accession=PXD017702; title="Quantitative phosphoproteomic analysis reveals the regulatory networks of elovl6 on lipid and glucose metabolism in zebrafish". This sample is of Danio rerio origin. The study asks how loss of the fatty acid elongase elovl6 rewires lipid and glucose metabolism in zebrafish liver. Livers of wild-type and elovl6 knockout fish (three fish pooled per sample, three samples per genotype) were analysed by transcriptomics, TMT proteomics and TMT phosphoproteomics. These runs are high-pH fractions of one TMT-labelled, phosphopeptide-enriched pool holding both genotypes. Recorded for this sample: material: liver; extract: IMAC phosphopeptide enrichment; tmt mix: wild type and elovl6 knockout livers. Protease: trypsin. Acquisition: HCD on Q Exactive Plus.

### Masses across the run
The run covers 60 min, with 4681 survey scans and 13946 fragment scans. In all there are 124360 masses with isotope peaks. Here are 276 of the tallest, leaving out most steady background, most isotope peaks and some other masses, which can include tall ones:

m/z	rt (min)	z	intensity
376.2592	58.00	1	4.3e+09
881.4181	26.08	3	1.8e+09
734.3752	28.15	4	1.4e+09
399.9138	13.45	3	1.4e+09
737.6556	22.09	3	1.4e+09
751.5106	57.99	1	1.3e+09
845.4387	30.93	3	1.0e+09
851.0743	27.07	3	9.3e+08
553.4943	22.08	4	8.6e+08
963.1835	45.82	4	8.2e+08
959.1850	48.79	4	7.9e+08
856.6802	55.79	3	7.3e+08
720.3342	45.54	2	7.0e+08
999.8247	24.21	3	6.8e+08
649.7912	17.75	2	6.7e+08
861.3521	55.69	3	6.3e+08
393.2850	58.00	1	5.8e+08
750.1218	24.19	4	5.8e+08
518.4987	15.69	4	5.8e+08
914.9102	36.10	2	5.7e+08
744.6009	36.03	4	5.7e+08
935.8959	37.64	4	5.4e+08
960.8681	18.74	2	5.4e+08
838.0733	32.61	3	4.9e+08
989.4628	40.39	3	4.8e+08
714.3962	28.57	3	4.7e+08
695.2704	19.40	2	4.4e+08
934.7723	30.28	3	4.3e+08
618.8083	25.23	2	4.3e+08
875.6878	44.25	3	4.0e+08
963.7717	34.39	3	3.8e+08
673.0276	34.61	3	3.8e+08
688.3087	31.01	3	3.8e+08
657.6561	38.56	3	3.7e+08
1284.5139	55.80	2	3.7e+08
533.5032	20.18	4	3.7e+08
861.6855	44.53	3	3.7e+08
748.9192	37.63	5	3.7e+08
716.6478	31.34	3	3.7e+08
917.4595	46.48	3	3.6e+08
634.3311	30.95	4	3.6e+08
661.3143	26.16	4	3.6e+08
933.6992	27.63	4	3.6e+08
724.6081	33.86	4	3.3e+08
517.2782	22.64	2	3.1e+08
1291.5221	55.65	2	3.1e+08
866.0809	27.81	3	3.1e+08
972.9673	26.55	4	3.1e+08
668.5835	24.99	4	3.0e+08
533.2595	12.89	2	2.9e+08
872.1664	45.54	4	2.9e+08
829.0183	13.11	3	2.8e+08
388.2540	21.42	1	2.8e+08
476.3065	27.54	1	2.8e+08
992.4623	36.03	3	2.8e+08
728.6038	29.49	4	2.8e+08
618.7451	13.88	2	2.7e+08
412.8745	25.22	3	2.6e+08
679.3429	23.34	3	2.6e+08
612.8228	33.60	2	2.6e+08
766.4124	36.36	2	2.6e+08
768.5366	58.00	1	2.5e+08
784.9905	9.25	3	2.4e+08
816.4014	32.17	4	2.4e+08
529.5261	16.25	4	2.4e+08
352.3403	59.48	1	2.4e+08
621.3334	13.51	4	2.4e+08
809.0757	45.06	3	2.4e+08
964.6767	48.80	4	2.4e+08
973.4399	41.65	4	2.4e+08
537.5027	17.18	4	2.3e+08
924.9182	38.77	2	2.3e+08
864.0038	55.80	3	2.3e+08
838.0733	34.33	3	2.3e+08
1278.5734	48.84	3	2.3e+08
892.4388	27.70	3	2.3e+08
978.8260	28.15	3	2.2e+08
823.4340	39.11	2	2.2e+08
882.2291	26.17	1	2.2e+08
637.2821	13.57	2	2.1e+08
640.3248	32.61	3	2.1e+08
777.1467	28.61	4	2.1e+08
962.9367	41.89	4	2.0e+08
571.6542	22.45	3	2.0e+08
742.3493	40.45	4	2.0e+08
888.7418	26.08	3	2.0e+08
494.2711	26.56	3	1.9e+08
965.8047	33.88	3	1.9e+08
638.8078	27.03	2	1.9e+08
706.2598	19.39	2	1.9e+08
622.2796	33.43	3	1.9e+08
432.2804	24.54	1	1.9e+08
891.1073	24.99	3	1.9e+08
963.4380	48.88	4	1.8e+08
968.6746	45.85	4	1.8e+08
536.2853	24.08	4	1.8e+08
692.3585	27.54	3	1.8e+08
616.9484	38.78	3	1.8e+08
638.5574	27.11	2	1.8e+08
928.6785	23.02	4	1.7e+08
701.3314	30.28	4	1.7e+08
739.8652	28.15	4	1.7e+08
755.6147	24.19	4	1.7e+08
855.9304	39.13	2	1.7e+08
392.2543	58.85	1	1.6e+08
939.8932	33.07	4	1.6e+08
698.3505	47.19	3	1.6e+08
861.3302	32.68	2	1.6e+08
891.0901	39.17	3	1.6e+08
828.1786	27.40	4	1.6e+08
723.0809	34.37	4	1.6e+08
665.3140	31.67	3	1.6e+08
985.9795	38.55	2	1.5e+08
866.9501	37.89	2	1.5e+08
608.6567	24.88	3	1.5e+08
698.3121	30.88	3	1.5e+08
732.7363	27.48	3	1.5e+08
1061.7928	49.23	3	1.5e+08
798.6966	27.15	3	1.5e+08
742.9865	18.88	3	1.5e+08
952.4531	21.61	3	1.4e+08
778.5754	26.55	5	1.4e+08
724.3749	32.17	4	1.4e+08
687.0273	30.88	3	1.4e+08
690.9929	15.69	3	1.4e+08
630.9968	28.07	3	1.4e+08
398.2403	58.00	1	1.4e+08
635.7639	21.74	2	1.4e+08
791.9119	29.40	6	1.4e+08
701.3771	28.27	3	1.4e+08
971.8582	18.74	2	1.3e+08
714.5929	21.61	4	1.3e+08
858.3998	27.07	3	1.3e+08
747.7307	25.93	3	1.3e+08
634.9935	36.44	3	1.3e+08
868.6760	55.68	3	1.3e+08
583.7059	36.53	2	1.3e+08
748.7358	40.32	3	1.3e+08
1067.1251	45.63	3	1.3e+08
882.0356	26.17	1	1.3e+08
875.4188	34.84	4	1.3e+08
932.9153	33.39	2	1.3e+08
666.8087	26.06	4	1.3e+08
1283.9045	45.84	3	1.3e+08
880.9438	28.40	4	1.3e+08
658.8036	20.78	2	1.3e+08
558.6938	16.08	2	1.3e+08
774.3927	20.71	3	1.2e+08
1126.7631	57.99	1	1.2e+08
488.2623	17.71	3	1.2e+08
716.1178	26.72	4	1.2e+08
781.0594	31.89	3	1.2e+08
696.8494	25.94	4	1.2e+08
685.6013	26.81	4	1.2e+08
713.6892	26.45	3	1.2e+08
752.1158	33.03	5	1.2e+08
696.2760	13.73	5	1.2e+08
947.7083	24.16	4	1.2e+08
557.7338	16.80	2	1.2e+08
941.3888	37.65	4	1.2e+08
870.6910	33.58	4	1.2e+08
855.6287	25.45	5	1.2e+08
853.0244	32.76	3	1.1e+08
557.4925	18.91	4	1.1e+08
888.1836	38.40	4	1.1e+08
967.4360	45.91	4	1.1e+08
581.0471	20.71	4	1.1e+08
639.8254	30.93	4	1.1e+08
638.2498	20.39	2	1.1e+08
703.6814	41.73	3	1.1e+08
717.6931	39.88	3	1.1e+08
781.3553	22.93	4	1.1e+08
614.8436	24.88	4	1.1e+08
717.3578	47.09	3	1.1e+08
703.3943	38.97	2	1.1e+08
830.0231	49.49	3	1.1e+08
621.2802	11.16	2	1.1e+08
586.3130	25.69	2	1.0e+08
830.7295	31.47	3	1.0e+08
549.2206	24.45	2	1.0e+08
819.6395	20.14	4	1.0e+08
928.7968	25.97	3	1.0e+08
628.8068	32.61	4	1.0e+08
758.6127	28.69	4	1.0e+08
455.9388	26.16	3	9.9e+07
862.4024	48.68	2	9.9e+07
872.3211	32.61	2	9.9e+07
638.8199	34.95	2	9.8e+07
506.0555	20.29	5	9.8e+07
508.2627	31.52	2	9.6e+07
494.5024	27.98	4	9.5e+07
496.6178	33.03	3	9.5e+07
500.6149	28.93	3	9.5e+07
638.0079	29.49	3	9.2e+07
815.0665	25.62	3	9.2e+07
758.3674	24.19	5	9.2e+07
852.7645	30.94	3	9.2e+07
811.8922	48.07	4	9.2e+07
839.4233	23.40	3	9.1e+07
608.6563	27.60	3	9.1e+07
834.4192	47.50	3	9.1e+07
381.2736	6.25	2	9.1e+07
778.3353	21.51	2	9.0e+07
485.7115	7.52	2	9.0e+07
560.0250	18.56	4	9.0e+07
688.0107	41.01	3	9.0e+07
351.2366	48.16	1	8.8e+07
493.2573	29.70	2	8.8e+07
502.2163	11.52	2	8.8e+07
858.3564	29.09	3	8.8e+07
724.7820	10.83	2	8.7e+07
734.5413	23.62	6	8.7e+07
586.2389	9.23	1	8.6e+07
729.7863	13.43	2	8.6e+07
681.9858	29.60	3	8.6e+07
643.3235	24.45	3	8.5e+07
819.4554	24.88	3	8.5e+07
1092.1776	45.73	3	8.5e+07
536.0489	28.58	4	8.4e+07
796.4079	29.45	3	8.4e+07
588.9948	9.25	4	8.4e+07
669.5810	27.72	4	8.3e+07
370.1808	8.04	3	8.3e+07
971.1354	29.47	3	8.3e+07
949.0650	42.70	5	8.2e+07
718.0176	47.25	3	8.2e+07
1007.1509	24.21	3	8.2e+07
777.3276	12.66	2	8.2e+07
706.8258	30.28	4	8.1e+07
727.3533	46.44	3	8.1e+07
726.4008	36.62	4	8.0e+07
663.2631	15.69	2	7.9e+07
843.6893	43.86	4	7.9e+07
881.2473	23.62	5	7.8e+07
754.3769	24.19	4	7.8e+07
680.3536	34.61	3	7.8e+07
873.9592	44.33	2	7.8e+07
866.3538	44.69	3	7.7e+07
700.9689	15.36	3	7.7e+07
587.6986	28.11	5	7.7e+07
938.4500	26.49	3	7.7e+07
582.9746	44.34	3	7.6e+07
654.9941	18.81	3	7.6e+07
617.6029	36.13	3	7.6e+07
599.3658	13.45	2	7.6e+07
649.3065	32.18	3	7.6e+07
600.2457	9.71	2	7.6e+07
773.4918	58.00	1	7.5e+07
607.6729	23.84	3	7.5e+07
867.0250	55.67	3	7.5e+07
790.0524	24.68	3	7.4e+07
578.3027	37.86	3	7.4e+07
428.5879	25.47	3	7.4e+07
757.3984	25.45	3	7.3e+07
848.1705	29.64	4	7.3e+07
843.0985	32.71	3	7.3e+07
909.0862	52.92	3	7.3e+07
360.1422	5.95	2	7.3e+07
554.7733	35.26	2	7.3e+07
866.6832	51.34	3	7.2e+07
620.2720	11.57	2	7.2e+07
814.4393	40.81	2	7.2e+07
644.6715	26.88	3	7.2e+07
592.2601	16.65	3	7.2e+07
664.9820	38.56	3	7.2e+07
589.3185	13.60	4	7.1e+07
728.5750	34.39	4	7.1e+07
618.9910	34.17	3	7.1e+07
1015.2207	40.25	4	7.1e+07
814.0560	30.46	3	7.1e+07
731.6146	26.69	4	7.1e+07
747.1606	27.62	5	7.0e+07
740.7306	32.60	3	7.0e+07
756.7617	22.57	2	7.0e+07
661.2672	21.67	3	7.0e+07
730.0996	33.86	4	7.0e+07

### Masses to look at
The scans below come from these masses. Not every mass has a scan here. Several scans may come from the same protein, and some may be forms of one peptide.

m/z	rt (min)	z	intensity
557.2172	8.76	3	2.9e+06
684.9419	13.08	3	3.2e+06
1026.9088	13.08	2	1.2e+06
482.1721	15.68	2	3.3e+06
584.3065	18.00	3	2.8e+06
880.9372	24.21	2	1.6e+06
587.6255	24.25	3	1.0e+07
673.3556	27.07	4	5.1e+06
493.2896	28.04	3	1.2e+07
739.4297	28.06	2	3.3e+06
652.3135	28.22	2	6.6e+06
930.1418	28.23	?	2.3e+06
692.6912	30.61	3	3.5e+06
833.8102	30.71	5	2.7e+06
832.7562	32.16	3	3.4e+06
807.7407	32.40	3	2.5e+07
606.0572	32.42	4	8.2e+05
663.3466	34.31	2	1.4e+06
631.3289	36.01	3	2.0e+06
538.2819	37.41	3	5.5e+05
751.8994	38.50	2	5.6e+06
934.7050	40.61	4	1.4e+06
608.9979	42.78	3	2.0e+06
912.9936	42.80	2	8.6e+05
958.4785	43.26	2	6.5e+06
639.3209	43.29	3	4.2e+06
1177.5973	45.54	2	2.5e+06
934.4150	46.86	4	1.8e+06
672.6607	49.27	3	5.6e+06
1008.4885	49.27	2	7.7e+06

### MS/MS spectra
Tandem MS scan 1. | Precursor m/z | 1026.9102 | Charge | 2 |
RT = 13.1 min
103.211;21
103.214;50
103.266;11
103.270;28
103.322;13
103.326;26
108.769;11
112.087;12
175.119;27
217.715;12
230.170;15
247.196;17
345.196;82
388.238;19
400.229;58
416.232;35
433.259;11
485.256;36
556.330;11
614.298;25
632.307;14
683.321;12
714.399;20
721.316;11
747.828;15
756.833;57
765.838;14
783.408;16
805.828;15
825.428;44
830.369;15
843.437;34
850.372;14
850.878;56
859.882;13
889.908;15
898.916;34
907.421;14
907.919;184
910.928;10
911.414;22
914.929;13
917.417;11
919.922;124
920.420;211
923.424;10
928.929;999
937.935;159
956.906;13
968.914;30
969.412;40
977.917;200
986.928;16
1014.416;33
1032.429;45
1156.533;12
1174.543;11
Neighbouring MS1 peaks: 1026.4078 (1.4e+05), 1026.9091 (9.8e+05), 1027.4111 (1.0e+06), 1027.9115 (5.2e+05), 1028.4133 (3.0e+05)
Matches:
1. [+229.1629]-DASES[+79.9663]ESDES[+79.9663]ARPQR, probability 0.50
2. [+229.1629]-DASES[+79.9663]ES[+79.9663]DESARPQR, probability 0.25
3. [+229.1629]-DAS[+79.9663]ESESDES[+79.9663]ARPQR, probability 0.10
4. [+229.1629]-DAS[+79.9663]ESES[+79.9663]DESARPQR, probability 0.05
Localization is not certain.
Peaks accounted for (first sequence):
977.92  parent-H3PO4²⁺
345.20  b1
400.23  y3
1032.43  b8-H3PO4
825.43  y7-H3PO4
485.26  b3-H2O
416.23  b2
175.12  y1
614.30  b4-H2O
388.24  a2
230.17  intact tag
805.83  y14-H3PO4²⁺
830.37  b6-H3PO4
632.31  b4
112.09  imm. R-NH3
1156.53  y10-H3PO4
556.33  y4

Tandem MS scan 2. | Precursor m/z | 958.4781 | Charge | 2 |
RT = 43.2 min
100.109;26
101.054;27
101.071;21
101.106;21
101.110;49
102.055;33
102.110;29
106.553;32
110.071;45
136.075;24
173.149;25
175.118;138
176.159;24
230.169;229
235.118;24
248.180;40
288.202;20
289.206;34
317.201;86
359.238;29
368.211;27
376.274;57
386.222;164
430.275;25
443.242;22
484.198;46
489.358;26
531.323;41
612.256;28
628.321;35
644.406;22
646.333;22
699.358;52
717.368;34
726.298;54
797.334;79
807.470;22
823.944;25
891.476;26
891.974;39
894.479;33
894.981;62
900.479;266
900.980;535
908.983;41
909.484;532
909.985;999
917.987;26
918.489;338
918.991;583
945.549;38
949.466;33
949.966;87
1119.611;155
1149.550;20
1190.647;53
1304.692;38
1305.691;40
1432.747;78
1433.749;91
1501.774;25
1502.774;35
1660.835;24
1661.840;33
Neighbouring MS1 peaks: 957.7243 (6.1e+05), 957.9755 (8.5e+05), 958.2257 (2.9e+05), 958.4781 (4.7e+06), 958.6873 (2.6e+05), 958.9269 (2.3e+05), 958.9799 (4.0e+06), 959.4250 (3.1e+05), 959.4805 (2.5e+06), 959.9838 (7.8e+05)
Matches:
1. [+229.1629]-SS[+79.9663]GANAPSQYITAALR, probability 0.98
Peaks accounted for:
909.99  parent-H3PO4²⁺ M+1
909.48  parent-H3PO4²⁺
230.17  intact tag
386.22  b2-H3PO4
1119.61  y10
175.12  y1
1433.75  y14 M+1
949.97  parent-NH3²⁺
317.20  b1
797.33  b6
1432.75  y14
726.30  b5
1190.65  y11
699.36  b6-H3PO4
484.20  b2
531.32  y5
1305.69  y12 M+1
1304.69  y12
628.32  b5-H3PO4
1502.77  y15-H3PO4 M+1
289.21  a1
949.47  parent-H2O²⁺
359.24  y3
612.26  b4
1501.77  y15-H3PO4
430.28  y4
136.08  imm. Y
443.24  b3-H3PO4
644.41  y6
807.47  y7
101.07  imm. Q
288.20  y2

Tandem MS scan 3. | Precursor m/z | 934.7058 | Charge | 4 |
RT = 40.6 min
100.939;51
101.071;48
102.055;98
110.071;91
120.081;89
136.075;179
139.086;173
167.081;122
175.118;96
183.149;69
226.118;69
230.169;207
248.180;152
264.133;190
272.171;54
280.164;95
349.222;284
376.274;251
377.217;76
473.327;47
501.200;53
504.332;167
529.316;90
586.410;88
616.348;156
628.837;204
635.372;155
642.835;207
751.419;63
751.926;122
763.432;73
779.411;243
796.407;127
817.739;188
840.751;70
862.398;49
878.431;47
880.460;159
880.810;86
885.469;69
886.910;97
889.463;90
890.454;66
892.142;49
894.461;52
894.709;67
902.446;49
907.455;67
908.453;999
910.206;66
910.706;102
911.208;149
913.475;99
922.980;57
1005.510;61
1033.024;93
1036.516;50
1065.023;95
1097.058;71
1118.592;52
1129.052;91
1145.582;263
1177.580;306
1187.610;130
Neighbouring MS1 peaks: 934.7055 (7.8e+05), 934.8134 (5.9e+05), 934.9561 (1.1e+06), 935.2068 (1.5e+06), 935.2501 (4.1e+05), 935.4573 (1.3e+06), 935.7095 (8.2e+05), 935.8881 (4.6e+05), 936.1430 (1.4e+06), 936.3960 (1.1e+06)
Matches:
1. [+229.1629]-GLESYEPIS[+79.9663]PPQGYSGM[+15.9949]DK[+229.1629]QEASVLQSQR, probability 0.99
Peaks accounted for:
908.45  b6
1177.58  y19²⁺
1145.58  y10
779.41  b5
230.17  intact tag
817.74  y20³⁺
136.08  imm. Y
880.46  a6
616.35  b4
1187.61  b9-H3PO4
751.93  y11²⁺
102.06  imm. E
175.12  y1
1065.02  y17²⁺
1033.02  y17-CH4SO²⁺
1129.05  y18²⁺
529.32  b3
1097.06  y18-CH4SO²⁺
226.12  int PQ
910.21  parent-H3PO4⁴⁺
751.42  a5
1005.51  b7
1118.59  b8
1036.52  y16²⁺
101.07  imm. Q

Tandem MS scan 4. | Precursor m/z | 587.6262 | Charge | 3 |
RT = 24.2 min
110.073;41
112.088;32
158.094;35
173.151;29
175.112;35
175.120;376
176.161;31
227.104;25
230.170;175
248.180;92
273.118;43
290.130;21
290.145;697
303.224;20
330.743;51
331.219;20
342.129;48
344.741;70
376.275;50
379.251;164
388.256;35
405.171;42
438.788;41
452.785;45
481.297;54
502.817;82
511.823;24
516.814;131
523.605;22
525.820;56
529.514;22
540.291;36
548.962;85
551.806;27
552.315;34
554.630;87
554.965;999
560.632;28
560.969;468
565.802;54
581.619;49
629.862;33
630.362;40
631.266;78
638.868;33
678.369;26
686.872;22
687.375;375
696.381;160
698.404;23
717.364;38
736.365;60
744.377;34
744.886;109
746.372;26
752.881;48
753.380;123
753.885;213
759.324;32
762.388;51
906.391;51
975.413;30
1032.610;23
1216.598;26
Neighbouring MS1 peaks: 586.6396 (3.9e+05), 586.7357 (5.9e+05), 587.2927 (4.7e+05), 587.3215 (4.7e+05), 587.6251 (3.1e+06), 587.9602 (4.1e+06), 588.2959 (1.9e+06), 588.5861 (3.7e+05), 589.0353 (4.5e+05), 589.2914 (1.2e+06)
Matches:
1. [+229.1629]-TK[+229.1629]S[+79.9663]FGAPEDDR, probability 0.99
Peaks accounted for:
554.97  parent-H3PO4³⁺
290.15  y2
175.12  y1
687.38  b9-H3PO4²⁺
230.17  intact tag
379.25  b3-H3PO4²⁺
516.81  b6-H3PO4²⁺
744.89  b10-H3PO4²⁺
631.27  y5
344.74  b2²⁺
736.37  b9²⁺
481.30  b5-H3PO4²⁺
565.80  b6²⁺
906.39  y8
581.62  parent-H2O³⁺
342.13  int PED
452.79  b4-H3PO4²⁺
273.12  y2-NH3
405.17  y3
630.36  b8-H3PO4²⁺ M+1
158.09  y1-NH3
629.86  b8-H3PO4²⁺
759.32  y7
975.41  y9-H3PO4
227.10  int PE
331.22  b1
303.22  a1

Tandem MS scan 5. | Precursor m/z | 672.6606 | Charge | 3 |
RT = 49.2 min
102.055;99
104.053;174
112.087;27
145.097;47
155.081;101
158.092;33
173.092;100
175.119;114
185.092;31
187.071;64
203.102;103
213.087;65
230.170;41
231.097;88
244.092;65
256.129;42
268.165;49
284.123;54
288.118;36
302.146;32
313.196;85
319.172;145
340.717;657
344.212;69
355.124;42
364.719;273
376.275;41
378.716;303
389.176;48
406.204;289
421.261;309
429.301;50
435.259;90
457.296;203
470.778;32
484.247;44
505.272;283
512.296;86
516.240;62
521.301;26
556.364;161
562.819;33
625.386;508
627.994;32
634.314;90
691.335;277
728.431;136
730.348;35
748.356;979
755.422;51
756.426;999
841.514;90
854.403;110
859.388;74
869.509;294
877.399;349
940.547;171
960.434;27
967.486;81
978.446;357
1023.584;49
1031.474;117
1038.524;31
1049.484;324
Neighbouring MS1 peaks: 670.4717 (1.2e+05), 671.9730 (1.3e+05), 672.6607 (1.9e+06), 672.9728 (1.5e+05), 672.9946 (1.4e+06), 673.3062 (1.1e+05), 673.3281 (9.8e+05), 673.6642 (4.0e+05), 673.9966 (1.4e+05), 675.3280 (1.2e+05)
Matches:
1. [+229.1629]-NIVS[+79.9663]MIATEGGEVSGSR, probability 0.99
Peaks accounted for:
756.43  b5-H3PO4
748.36  y8
625.39  b4-H3PO4
978.45  y10
877.40  y9
1049.48  y11
869.51  b6-H3PO4
406.20  y4
505.27  y5
691.34  y7
457.30  b2
104.05  imm. M
940.55  b7-H3PO4
556.36  b3
319.17  y3
1031.47  y11-H2O
175.12  y1
854.40  b5
203.10  int TE-CO
155.08  int AT-H2O
173.09  int AT
102.06  imm. E
634.31  y6
231.10  int TE
967.49  b6
859.39  y9-H2O
344.21  b1
244.09  int EGG
213.09  int TE-H2O
187.07  int EG
516.24  y11-H2O²⁺
429.30  a2
389.18  y4-NH3
145.10  int AT-CO
230.17  intact tag
288.12  int TEG
730.35  y8-H2O
158.09  y1-NH3
302.15  y3-NH3
1038.52  b7
112.09  imm. R-NH3
960.43  y10-H2O

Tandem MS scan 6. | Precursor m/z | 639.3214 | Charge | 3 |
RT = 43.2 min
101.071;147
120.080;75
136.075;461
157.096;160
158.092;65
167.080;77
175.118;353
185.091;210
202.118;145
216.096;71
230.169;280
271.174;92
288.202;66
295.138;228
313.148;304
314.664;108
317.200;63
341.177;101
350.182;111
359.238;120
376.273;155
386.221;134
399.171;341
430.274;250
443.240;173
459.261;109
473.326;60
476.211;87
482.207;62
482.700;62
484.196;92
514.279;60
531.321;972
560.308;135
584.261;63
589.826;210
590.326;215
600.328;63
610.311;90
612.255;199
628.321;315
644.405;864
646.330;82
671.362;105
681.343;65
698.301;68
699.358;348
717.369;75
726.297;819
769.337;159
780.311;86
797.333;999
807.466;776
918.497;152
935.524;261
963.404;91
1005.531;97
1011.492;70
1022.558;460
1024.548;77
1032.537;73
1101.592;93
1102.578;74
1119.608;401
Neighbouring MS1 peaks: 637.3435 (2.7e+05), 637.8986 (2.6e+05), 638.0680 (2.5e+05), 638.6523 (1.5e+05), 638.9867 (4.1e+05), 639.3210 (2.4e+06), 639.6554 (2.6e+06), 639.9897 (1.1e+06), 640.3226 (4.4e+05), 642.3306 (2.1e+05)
Same neutral mass as scan 2, at another charge and at about the same time. The peaks in common include that scan's y1, y2, y3, y4, y5, y6, y7 and y10.
Matches:
1. [+229.1629]-SS[+79.9663]GANAPSQYITAALR, probability 0.95
Peaks accounted for:
797.33  b6
531.32  y5
644.41  y6
726.30  b5
807.47  y7
136.08  imm. Y
1022.56  y9
1119.61  y10
175.12  y1
699.36  b6-H3PO4
628.32  b5-H3PO4
313.15  int PSQ
230.17  intact tag
935.52  y8
430.27  y4
295.14  int PSQ-H2O
185.09  int PS
612.26  b4
443.24  b3-H3PO4
157.10  int PS-CO
769.34  a6
918.50  y8-NH3
101.07  imm. Q
560.31  y10²⁺
386.22  b2-H3PO4
359.24  y3
459.26  y8-H2O²⁺
1005.53  y9-NH3
1101.59  y10-H2O
484.20  b2
271.17  y2-NH3
963.40  b8-H2O
476.21  int PSQY
780.31  b6-NH3
167.08  int PS-H2O
1102.58  y10-NH3
216.10  int SQ
1011.49  b9-H3PO4
698.30  a5
288.20  y2
158.09  y1-NH3
584.26  a4
317.20  b1
514.28  b4-H3PO4

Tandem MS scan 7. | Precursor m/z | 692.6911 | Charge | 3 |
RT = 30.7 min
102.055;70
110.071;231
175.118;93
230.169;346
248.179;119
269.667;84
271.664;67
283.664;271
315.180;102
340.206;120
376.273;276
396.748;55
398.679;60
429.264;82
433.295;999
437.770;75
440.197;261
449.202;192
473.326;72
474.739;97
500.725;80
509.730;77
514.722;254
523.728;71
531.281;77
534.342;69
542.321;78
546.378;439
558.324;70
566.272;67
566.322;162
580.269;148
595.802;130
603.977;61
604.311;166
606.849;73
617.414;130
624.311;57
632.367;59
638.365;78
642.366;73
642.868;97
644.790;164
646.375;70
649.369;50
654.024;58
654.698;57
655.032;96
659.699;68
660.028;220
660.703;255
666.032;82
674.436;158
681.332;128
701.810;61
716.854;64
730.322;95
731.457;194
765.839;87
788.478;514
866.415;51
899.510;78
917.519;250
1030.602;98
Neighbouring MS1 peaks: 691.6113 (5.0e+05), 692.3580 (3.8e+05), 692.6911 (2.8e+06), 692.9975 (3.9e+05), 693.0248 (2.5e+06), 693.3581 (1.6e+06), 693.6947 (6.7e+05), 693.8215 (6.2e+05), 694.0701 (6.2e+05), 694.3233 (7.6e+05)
Matches:
1. [+229.1629]-RSS[+79.9663]SSTMLEGGGALGK[+229.1629], probability 0.55
2. [+229.1629]-RS[+79.9663]SSSTMLEGGGALGK[+229.1629], probability 0.35
3. [+229.1629]-RSSS[+79.9663]STMLEGGGALGK[+229.1629], probability 0.05
Localization is not certain.
Peaks accounted for (first sequence):
433.30  y2
788.48  y7
546.38  y3
230.17  intact tag
376.27  y1
514.72  b7-H2O²⁺
917.52  y8
660.03  parent-H3PO4³⁺
731.46  y6
449.20  b6-H2O²⁺
644.79  b9²⁺
674.44  y5
580.27  b8²⁺
617.41  y4
595.80  b9-H3PO4²⁺
681.33  b12-H3PO4²⁺
315.18  b4-H3PO4²⁺
1030.60  y9
474.74  b7-H3PO4²⁺
730.32  b12²⁺
765.84  b13²⁺
899.51  y8-H2O
542.32  b3-H3PO4
531.28  b8-H3PO4²⁺
523.73  b7²⁺
102.06  imm. E
271.66  b3-H3PO4²⁺
716.85  b13-H3PO4²⁺
701.81  b11²⁺
398.68  b5-H2O²⁺
624.31  b10-H3PO4²⁺

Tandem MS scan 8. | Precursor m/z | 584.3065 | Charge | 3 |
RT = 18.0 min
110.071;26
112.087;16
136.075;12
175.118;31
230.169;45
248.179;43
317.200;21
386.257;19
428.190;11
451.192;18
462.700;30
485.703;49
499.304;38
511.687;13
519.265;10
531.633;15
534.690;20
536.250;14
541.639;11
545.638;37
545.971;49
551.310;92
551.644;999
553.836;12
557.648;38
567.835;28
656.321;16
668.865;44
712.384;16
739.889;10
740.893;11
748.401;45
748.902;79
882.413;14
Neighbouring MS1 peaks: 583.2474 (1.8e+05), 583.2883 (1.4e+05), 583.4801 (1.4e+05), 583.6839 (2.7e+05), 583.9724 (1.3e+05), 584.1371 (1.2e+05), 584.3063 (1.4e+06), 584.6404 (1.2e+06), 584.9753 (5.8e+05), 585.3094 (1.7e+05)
Matches:
1. [+229.1629]-SPK[+229.1629]PEHFQS[+79.9663]R, probability 0.99
Peaks accounted for:
551.64  parent-H3PO4³⁺
230.17  intact tag
668.87  y9-H3PO4²⁺
499.30  b5²⁺
175.12  y1
567.84  b6²⁺
110.07  imm. H
317.20  b1
386.26  b3²⁺
656.32  y5-H3PO4
112.09  imm. R-NH3
882.41  y7-H3PO4
519.27  y4-H3PO4

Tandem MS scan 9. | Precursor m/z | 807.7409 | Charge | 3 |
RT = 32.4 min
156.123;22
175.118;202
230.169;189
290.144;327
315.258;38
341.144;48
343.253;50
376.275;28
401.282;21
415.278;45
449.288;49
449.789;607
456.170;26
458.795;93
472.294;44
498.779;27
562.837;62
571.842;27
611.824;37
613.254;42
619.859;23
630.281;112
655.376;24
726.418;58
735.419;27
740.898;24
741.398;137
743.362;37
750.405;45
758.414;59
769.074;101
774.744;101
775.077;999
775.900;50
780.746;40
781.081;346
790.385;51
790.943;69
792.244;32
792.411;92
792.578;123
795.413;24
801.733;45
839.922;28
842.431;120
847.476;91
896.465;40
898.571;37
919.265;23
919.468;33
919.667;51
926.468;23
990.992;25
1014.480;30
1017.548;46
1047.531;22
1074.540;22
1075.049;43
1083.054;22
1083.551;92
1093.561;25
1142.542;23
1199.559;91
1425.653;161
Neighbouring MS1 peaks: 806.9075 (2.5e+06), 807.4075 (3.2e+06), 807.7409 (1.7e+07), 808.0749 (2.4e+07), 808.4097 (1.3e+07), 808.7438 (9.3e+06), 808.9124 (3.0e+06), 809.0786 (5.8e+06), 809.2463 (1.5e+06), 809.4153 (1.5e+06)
Matches:
1. [+229.1629]-IEK[+229.1629]S[+79.9663]PEGGAGDVLPQDDR, probability 0.99
Peaks accounted for:
775.08  parent-H3PO4³⁺
449.79  b4-H3PO4²⁺
290.14  y2
175.12  y1
230.17  intact tag
1425.65  y14
741.40  b11-H3PO4²⁺
842.43  y7
630.28  y5
1199.56  y12
847.48  b13-H3PO4²⁺
562.84  b6-H3PO4²⁺
790.39  b11²⁺
343.25  b1
341.14  int PQD
1017.55  b16-H3PO4²⁺
415.28  b3²⁺
801.73  parent-H2O³⁺
472.29  b2
1075.05  b17-H3PO4²⁺
613.25  y5-NH3
896.47  b13²⁺
315.26  a1
611.82  b6²⁺
743.36  y6
898.57  b4-H3PO4
1014.48  y9
839.92  b12²⁺
498.78  b4²⁺
456.17  int PQDD
990.99  y17-H3PO4²⁺
655.38  b9-H3PO4²⁺
926.47  y16-H3PO4²⁺
619.86  b8-H3PO4²⁺
1142.54  y11

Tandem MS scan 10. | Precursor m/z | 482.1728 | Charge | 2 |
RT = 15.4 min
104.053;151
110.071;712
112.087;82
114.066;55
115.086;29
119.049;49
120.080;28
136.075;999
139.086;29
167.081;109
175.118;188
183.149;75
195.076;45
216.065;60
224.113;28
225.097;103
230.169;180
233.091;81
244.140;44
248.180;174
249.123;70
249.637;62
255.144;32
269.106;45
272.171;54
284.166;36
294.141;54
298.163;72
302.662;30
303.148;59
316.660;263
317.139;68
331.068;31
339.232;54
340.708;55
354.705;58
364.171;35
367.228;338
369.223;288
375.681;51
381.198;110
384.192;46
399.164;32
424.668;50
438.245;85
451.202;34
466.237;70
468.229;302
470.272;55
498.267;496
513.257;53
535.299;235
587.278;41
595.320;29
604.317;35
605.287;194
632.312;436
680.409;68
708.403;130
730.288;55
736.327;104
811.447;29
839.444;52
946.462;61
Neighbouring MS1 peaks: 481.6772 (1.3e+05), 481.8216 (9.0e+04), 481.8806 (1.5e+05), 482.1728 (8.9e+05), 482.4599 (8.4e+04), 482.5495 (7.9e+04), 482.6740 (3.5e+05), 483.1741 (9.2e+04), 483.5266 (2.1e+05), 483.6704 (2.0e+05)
Matches: no peptide assigned

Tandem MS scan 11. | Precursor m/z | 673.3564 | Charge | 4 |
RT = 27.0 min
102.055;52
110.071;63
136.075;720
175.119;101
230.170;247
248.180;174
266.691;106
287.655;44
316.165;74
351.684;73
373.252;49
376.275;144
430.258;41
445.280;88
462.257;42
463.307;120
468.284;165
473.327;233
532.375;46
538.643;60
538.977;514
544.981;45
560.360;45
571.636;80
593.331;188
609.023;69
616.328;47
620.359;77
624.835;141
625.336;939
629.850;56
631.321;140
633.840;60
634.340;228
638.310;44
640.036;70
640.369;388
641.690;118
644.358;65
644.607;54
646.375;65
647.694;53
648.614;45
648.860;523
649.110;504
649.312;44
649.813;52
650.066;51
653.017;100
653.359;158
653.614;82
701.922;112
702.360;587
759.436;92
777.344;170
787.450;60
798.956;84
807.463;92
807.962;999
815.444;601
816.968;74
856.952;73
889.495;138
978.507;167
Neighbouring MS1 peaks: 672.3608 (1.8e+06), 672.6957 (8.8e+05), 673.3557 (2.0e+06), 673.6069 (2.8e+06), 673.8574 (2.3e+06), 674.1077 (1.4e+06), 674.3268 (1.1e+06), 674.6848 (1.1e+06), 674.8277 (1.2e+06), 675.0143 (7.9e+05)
Matches: unidentified

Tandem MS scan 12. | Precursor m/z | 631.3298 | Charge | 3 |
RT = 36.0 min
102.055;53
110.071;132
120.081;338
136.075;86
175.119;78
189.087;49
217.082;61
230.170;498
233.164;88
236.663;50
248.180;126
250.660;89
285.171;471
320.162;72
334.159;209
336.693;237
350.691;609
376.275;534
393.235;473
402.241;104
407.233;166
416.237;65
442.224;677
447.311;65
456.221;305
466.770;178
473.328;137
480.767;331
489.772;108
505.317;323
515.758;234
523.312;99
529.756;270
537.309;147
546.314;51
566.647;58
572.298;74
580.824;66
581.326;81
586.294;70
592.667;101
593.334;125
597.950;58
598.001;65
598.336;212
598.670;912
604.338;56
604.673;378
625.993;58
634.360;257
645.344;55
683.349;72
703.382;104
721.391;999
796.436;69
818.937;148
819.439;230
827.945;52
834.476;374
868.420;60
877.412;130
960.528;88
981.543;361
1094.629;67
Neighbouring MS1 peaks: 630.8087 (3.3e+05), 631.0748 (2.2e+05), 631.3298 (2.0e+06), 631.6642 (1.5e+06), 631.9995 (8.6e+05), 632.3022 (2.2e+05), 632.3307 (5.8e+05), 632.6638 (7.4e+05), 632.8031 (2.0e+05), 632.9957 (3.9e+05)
Matches:
1. [+229.1629]-GRGS[+79.9663]MIFISEEK[+229.1629], probability 0.99
Peaks accounted for:
721.39  y4
598.67  parent-H3PO4³⁺
350.69  b5-H3PO4²⁺
376.28  y1
230.17  intact tag
285.17  b4-H3PO4²⁺
834.48  y5
981.54  y6
120.08  imm. F
480.77  b7-H3PO4²⁺
505.32  y2
456.22  b6²⁺
529.76  b7²⁺
634.36  y3
334.16  b4²⁺
407.23  b6-H3PO4²⁺
537.31  b8-H3PO4²⁺
703.38  y4-H2O
250.66  b3²⁺
960.53  b7-H3PO4
581.33  b9-H3PO4²⁺ M+1
586.29  b8²⁺
1094.63  y7
580.82  b9-H3PO4²⁺
217.08  int SE
604.34  y8-H2O²⁺
645.34  b10-H3PO4²⁺
102.06  imm. E
189.09  int SE-CO

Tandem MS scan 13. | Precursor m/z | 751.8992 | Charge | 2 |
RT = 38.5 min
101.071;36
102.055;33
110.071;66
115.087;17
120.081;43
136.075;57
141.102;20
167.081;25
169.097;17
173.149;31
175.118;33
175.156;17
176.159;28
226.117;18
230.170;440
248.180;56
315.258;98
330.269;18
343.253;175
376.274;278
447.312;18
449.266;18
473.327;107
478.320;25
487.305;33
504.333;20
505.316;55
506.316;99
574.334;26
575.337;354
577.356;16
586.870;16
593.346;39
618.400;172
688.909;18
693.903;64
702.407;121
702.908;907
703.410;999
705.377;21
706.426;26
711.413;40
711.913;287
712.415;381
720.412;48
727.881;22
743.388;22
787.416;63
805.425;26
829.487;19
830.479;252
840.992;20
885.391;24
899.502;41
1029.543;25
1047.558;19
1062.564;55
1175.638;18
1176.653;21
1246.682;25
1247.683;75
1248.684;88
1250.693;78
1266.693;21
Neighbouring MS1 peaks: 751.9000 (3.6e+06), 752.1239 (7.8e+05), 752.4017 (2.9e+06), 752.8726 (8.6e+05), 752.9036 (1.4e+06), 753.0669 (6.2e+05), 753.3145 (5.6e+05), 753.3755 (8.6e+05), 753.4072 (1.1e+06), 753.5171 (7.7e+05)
Matches:
1. [+229.1629]-LYS[+79.9663]PDLEK[+229.1629], probability 0.99
Peaks accounted for:
703.41  parent-H3PO4²⁺ M+1
702.91  parent-H3PO4²⁺
230.17  intact tag
575.34  b3-H3PO4
376.27  y1
830.48  y5
343.25  b1
618.40  y3
506.32  b2
315.26  a1
787.42  b5-H3PO4
136.08  imm. Y
505.32  y2
1062.56  y7-H3PO4
899.50  y6-H3PO4
487.31  y2-H2O
102.06  imm. E
478.32  a2
1029.54  b7-H3PO4
885.39  b5
743.39  parent-NH3²⁺

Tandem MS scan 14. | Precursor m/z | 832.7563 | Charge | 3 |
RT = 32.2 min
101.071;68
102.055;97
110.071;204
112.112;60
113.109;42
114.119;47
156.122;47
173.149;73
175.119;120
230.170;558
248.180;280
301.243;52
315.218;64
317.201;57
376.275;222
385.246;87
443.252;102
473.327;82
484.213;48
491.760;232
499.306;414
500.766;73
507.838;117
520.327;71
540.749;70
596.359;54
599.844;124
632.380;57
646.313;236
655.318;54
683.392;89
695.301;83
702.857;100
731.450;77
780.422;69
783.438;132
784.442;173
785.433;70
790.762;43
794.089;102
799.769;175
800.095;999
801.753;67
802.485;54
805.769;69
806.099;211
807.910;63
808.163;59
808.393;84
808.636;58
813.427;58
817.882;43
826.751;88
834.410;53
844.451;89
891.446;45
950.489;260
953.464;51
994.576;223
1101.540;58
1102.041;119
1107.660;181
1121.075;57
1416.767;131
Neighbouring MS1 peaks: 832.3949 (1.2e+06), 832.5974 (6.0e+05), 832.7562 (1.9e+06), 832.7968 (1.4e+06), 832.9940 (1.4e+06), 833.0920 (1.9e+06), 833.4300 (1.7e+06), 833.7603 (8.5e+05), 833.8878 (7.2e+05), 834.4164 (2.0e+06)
Matches:
1. [+229.1629]-SVT[+79.9663]PDRN[+0.9840]GHDLPITSGYK[+229.1629], probability 0.90
Peaks accounted for:
800.10  parent-H3PO4³⁺
230.17  intact tag
499.31  b3-H3PO4
950.49  y15²⁺
646.31  b10-H3PO4²⁺
491.76  b7-H3PO4²⁺
994.58  y7
376.28  y1
110.07  imm. H
1107.66  y8
784.44  y5
1416.77  y11
702.86  b11-H3PO4²⁺
683.39  y4
844.45  y13²⁺
826.75  parent-H2O³⁺
695.30  b10²⁺
540.75  b7²⁺
317.20  b1
596.36  y3
484.21  int PDRN[+0.9840]

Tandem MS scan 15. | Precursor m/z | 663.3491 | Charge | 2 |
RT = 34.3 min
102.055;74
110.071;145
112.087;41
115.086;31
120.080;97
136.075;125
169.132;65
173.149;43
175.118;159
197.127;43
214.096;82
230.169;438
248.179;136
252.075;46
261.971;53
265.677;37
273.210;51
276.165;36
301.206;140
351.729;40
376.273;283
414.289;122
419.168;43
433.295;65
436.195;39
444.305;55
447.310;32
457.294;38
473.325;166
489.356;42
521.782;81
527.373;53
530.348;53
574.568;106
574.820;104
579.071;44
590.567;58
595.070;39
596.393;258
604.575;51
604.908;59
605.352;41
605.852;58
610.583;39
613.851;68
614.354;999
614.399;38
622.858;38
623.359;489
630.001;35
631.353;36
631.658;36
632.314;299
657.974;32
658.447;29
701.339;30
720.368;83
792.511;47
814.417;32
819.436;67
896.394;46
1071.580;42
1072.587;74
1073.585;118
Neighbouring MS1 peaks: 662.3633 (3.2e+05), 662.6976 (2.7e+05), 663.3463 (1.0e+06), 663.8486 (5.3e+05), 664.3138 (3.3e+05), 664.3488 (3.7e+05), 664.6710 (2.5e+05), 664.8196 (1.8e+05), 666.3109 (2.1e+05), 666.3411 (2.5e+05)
Matches:
1. [+229.1629]-ALLS[+79.9663]PVC[+57.0215]TR, probability 0.90
Peaks accounted for:
614.35  parent-H3PO4²⁺
230.17  intact tag
632.31  y5
596.39  b4-H3PO4
175.12  y1
301.21  b1
414.29  b2
527.37  b3
273.21  a1
792.51  b6-H3PO4
419.17  y3-NH3
112.09  imm. R-NH3
436.20  y3
276.17  y2
814.42  y7-H3PO4
701.34  y6-H3PO4

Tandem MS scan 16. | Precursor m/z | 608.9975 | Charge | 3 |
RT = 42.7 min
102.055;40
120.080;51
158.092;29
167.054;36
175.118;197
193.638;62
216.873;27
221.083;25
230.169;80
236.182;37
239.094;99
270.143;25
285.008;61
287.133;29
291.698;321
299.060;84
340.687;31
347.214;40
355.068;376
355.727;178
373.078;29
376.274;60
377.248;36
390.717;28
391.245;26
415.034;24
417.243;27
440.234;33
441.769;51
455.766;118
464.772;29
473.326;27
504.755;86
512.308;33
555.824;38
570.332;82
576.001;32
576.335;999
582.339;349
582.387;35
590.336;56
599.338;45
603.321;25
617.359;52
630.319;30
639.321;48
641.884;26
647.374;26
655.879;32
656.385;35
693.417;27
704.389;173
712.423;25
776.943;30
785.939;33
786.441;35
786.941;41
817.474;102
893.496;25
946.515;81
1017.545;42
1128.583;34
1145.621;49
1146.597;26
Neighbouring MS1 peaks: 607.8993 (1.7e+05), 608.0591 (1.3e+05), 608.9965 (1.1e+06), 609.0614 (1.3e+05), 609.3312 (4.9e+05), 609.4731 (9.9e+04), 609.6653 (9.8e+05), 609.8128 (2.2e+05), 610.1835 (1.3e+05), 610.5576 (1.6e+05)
Matches:
1. [+229.1629]-RIT[+79.9663]QAEISSLLER, probability 0.99
Peaks accounted for:
576.34  parent-H3PO4³⁺
291.70  b3-H3PO4²⁺
175.12  y1
355.73  b4-H3PO4²⁺
704.39  y6
455.77  b6-H3PO4²⁺
817.47  y7
504.76  b6²⁺
946.52  y8
230.17  intact tag
193.64  b1²⁺
617.36  y5
639.32  b9-H2O²⁺
599.34  b9-H3PO4²⁺
1017.55  y9
102.06  imm. E
555.82  b8-H3PO4²⁺
656.39  b10-H3PO4²⁺ M+1
582.39  b3-H3PO4
1128.58  y10-NH3
440.23  b5²⁺
512.31  b7-H3PO4²⁺
655.88  b10-H3PO4²⁺
340.69  b3²⁺
776.94  b12-H3PO4²⁺
158.09  y1-NH3
287.13  y2-NH3
417.24  y3
391.25  b5-H3PO4²⁺
712.42  b11-H3PO4²⁺
603.32  parent-NH3³⁺

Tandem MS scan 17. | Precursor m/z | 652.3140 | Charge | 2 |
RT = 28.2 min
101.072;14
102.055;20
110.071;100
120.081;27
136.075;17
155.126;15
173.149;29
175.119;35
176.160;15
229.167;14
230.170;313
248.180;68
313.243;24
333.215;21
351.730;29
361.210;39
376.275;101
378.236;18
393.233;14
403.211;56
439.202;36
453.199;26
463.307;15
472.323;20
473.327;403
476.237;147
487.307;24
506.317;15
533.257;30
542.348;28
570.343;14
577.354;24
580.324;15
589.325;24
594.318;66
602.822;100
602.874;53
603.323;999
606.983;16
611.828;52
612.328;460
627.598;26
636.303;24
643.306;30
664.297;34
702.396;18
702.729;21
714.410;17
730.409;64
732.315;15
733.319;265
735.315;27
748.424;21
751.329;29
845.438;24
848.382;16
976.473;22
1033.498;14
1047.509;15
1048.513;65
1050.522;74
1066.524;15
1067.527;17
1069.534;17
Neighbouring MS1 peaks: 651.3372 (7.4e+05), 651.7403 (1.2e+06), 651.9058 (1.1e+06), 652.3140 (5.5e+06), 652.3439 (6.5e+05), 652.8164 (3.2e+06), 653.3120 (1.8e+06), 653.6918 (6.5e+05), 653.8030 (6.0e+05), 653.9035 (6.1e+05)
Matches:
1. [+229.1629]-MDGMS[+79.9663]PK[+229.1629], probability 0.99
Peaks accounted for:
603.32  parent-H3PO4²⁺
473.33  y2
230.17  intact tag
733.32  b5-H3PO4
476.24  b2
376.28  y1
730.41  y5-H3PO4
361.21  b1
664.30  b4
643.31  parent-H2O²⁺
533.26  b3
542.35  y3-H3PO4
636.30  a4
845.44  y6-H3PO4
333.22  a1

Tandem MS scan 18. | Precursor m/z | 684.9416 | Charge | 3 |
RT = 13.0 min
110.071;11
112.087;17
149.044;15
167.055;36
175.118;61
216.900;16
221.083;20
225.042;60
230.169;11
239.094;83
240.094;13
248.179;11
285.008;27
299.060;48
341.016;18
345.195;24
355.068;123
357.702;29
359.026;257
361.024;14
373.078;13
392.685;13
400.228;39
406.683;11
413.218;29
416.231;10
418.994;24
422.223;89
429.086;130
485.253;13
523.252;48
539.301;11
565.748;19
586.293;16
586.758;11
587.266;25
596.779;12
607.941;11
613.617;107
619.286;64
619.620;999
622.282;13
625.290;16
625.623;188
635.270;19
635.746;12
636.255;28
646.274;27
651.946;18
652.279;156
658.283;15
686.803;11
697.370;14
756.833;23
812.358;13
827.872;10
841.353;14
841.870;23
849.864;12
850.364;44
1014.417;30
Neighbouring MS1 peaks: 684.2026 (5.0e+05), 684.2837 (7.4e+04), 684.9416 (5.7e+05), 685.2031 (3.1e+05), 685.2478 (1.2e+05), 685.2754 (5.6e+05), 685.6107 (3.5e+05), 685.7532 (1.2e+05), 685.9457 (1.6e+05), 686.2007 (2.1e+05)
Matches:
1. [+229.1629]-DAS[+79.9663]ES[+79.9663]ESDESARPQR, probability 0.90
2. [+229.1629]-DAS[+79.9663]ESES[+79.9663]DESARPQR, probability 0.05
Localization is not certain.
Peaks accounted for (first sequence):
652.28  parent-H3PO4³⁺
422.22  y7²⁺
175.12  y1
523.25  y9²⁺
400.23  y3
357.70  y6²⁺
413.22  y7-H2O²⁺
345.20  b1
112.09  imm. R-NH3
697.37  y6-NH3
485.25  b3-H3PO4
622.28  y11-H3PO4²⁺
686.80  y12-H3PO4²⁺
539.30  y4-NH3
230.17  intact tag
416.23  b2

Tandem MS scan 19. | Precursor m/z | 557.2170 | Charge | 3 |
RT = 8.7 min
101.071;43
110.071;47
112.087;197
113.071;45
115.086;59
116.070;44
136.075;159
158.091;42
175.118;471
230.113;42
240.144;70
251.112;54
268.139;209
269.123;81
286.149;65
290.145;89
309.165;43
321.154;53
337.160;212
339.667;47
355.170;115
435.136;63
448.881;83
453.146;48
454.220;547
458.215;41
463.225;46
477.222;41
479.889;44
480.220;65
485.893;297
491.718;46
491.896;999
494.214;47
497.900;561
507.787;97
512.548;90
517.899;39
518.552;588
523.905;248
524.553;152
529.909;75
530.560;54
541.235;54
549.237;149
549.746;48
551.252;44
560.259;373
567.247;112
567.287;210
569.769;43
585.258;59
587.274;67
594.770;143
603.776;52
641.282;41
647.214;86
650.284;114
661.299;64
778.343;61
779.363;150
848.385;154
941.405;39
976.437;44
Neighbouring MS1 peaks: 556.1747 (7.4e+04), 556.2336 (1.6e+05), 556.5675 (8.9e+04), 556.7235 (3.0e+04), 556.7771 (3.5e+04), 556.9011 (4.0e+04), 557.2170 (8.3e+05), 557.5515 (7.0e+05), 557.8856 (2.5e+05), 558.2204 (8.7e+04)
Matches: no peptide assigned

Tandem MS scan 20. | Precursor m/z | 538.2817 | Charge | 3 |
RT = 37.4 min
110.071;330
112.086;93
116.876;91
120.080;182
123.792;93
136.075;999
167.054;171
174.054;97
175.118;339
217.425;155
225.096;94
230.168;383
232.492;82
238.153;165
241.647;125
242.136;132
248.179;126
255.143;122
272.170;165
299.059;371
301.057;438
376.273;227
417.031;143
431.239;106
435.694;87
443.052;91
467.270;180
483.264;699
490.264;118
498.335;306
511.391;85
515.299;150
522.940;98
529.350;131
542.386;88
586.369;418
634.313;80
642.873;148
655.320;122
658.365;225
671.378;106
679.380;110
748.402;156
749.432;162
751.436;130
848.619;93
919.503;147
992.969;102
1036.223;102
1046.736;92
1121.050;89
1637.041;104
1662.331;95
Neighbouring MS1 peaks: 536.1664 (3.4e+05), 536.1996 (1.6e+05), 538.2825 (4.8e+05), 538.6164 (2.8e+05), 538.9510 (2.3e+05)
Matches:
1. [+229.1629]-VLSGYST[+79.9663]LPNPR, probability 0.70
2. [+229.1629]-VLSGYS[+79.9663]TLPNPR, probability 0.25
Localization is not certain.
Peaks accounted for (first sequence):
136.08  imm. Y
483.26  y4
586.37  b4
230.17  intact tag
175.12  y1
272.17  y2
749.43  b5
919.50  b7-H3PO4
242.14  y4²⁺
529.35  b3
255.14  y2-NH3
679.38  y6-H3PO4
112.09  imm. R-NH3

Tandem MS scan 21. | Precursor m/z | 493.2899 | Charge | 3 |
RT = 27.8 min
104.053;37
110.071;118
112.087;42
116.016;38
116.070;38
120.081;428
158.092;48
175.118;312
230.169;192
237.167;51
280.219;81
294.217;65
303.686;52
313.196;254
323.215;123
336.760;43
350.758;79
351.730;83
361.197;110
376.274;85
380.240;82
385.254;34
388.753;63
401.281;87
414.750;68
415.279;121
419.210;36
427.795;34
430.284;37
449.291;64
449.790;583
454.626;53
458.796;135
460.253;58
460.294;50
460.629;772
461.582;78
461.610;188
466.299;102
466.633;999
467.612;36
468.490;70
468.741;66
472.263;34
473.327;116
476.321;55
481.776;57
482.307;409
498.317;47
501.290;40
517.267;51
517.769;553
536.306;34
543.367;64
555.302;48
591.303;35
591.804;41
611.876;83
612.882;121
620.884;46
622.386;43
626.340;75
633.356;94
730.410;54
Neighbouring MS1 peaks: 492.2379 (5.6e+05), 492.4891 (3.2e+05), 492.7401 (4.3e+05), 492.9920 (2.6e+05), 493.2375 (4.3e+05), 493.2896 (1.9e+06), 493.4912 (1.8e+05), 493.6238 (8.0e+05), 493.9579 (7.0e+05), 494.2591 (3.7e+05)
Matches:
1. [+229.1629]-K[+229.1629]LES[+79.9663]PPLR, probability 0.99
Peaks accounted for:
460.63  parent-H3PO4³⁺
449.79  b4-H3PO4²⁺
482.31  y4
175.12  y1
230.17  intact tag
415.28  b3²⁺
350.76  b2²⁺
294.22  b1²⁺
158.09  y1-NH3
498.32  b5-H3PO4²⁺
112.09  imm. R-NH3
385.25  y3

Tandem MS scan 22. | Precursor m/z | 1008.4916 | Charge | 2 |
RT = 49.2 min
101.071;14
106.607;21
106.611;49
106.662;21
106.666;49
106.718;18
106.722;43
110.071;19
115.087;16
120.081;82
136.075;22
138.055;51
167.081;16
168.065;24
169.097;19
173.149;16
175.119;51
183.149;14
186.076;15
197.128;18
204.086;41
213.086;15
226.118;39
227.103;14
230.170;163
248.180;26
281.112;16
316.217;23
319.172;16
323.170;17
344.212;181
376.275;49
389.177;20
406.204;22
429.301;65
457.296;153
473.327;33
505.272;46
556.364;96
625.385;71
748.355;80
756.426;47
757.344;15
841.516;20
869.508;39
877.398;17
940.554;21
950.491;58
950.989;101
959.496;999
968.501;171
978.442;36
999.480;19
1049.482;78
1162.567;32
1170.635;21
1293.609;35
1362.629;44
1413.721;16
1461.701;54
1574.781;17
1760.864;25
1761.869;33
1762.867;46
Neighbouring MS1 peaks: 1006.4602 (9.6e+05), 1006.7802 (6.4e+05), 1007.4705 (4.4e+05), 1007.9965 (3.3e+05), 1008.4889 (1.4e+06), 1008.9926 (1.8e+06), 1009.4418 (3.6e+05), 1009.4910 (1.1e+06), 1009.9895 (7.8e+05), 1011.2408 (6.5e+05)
Same neutral mass as scan 5, in a different charge state and at about the same time. Recurring here: scan 5's y1, y3, y4, y5, y8, y9, y10 and y11.
Matches:
1. [+229.1629]-NIVS[+79.9663]MIATEGGEVSGSR, probability 0.99
Peaks accounted for:
959.50  parent-H3PO4²⁺
344.21  b1
230.17  intact tag
457.30  b2
556.36  b3
748.36  y8
1049.48  y11
625.39  b4-H3PO4
429.30  a2
1461.70  y15-H3PO4
175.12  y1
756.43  b5-H3PO4
505.27  y5
1362.63  y14-H3PO4
869.51  b6-H3PO4
978.44  y10
1293.61  y13
1162.57  y12
316.22  a1
406.20  y4
940.55  b7-H3PO4
1170.64  b9-H3PO4
389.18  y4-NH3
999.48  parent-H2O²⁺
877.40  y9
1574.78  y16-H3PO4
1413.72  b12-H3PO4
319.17  y3

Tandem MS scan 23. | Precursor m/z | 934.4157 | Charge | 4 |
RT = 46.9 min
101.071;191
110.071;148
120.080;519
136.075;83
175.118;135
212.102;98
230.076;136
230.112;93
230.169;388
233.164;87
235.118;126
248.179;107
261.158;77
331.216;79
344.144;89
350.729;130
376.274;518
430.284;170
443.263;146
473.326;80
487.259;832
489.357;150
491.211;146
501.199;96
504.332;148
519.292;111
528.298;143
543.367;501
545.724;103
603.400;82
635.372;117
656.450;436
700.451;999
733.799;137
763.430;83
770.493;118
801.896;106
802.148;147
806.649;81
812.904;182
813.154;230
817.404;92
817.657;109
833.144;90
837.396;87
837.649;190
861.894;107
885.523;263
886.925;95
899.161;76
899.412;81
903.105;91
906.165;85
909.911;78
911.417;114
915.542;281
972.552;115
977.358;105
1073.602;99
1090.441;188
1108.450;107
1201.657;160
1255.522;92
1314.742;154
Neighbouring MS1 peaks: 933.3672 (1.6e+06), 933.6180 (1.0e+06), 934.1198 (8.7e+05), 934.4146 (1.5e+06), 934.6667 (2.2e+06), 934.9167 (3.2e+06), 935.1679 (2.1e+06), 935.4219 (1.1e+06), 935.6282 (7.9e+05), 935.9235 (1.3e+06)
Matches: no peptide assigned

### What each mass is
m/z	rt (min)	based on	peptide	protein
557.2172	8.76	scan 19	no label	-
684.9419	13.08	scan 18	[+229.1629]-DAS[+79.9663]ES[+79.9663]ESDESARPQR (site uncertain)	tjp3
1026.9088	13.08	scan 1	[+229.1629]-DASES[+79.9663]ESDES[+79.9663]ARPQR (site uncertain)	tjp3
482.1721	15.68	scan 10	no label	-
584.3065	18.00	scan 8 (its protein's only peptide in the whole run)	[+229.1629]-SPK[+229.1629]PEHFQS[+79.9663]R	sh3bp4 (rests on one peptide)
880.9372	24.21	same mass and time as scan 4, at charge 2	[+229.1629]-TK[+229.1629]S[+79.9663]FGAPEDDR	shank3b
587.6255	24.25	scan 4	[+229.1629]-TK[+229.1629]S[+79.9663]FGAPEDDR	shank3b
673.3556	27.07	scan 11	no label	-
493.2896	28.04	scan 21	[+229.1629]-K[+229.1629]LES[+79.9663]PPLR	tjp3
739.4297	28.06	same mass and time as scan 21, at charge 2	[+229.1629]-K[+229.1629]LES[+79.9663]PPLR	tjp3
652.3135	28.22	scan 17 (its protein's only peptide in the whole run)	[+229.1629]-MDGMS[+79.9663]PK[+229.1629]	mllt1b (rests on one peptide)
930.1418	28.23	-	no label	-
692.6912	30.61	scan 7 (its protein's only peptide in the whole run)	[+229.1629]-RSS[+79.9663]SSTMLEGGGALGK[+229.1629] (site uncertain)	pitpnm2 (rests on one peptide)
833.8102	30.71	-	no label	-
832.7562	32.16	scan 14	[+229.1629]-SVT[+79.9663]PDRN[+0.9840]GHDLPITSGYK[+229.1629]	tjp3
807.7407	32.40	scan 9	[+229.1629]-IEK[+229.1629]S[+79.9663]PEGGAGDVLPQDDR	ncor1
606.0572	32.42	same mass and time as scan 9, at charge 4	[+229.1629]-IEK[+229.1629]S[+79.9663]PEGGAGDVLPQDDR	ncor1
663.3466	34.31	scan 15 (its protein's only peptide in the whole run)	[+229.1629]-ALLS[+79.9663]PVC[+57.0215]TR	RNA exonuclease 5 isoform X1 (A0AC58G504) (rests on one peptide)
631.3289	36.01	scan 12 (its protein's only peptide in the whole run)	[+229.1629]-GRGS[+79.9663]MIFISEEK[+229.1629]	dock2 (rests on one peptide)
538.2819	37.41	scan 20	[+229.1629]-VLSGYST[+79.9663]LPNPR (site uncertain)	tjp3
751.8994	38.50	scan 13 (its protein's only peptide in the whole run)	[+229.1629]-LYS[+79.9663]PDLEK[+229.1629]	phrf1 (rests on one peptide)
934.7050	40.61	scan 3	[+229.1629]-GLESYEPIS[+79.9663]PPQGYSGM[+15.9949]DK[+229.1629]QEASVLQSQR	ncor1
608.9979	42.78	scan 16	[+229.1629]-RIT[+79.9663]QAEISSLLER	shank3b
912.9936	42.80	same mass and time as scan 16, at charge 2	[+229.1629]-RIT[+79.9663]QAEISSLLER	shank3b
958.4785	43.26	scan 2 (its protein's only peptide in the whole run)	[+229.1629]-SS[+79.9663]GANAPSQYITAALR	usp14 (rests on one peptide)
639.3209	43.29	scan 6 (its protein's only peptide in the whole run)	[+229.1629]-SS[+79.9663]GANAPSQYITAALR	usp14 (rests on one peptide)
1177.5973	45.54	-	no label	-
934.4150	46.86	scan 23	no label	-
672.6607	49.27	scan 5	[+229.1629]-NIVS[+79.9663]MIATEGGEVSGSR	rasip1
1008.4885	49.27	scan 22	[+229.1629]-NIVS[+79.9663]MIATEGGEVSGSR	rasip1

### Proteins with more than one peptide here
- Scans 1, 14, 18, 20 and 21: 4 peptides of Tight junction protein 3 (tjp3, A0A8M2BHQ8). These scans cover residues 141-158, 313-320, 360-371 and 449-463 of its 1255 residues.
- Scans 3 and 9: 2 peptides of Nuclear receptor corepressor 1 isoform X1 (ncor1, A0A8M3B2M9). These scans cover residues 789-806 and 2146-2174 of its 2438 residues.
- Scans 4 and 16: 2 peptides of SH3 and multiple ankyrin repeat domains protein 3 isoform X1 (shank3b, A0AC58J9H9). These scans cover residues 778-790 and 816-826 of its 1643 residues.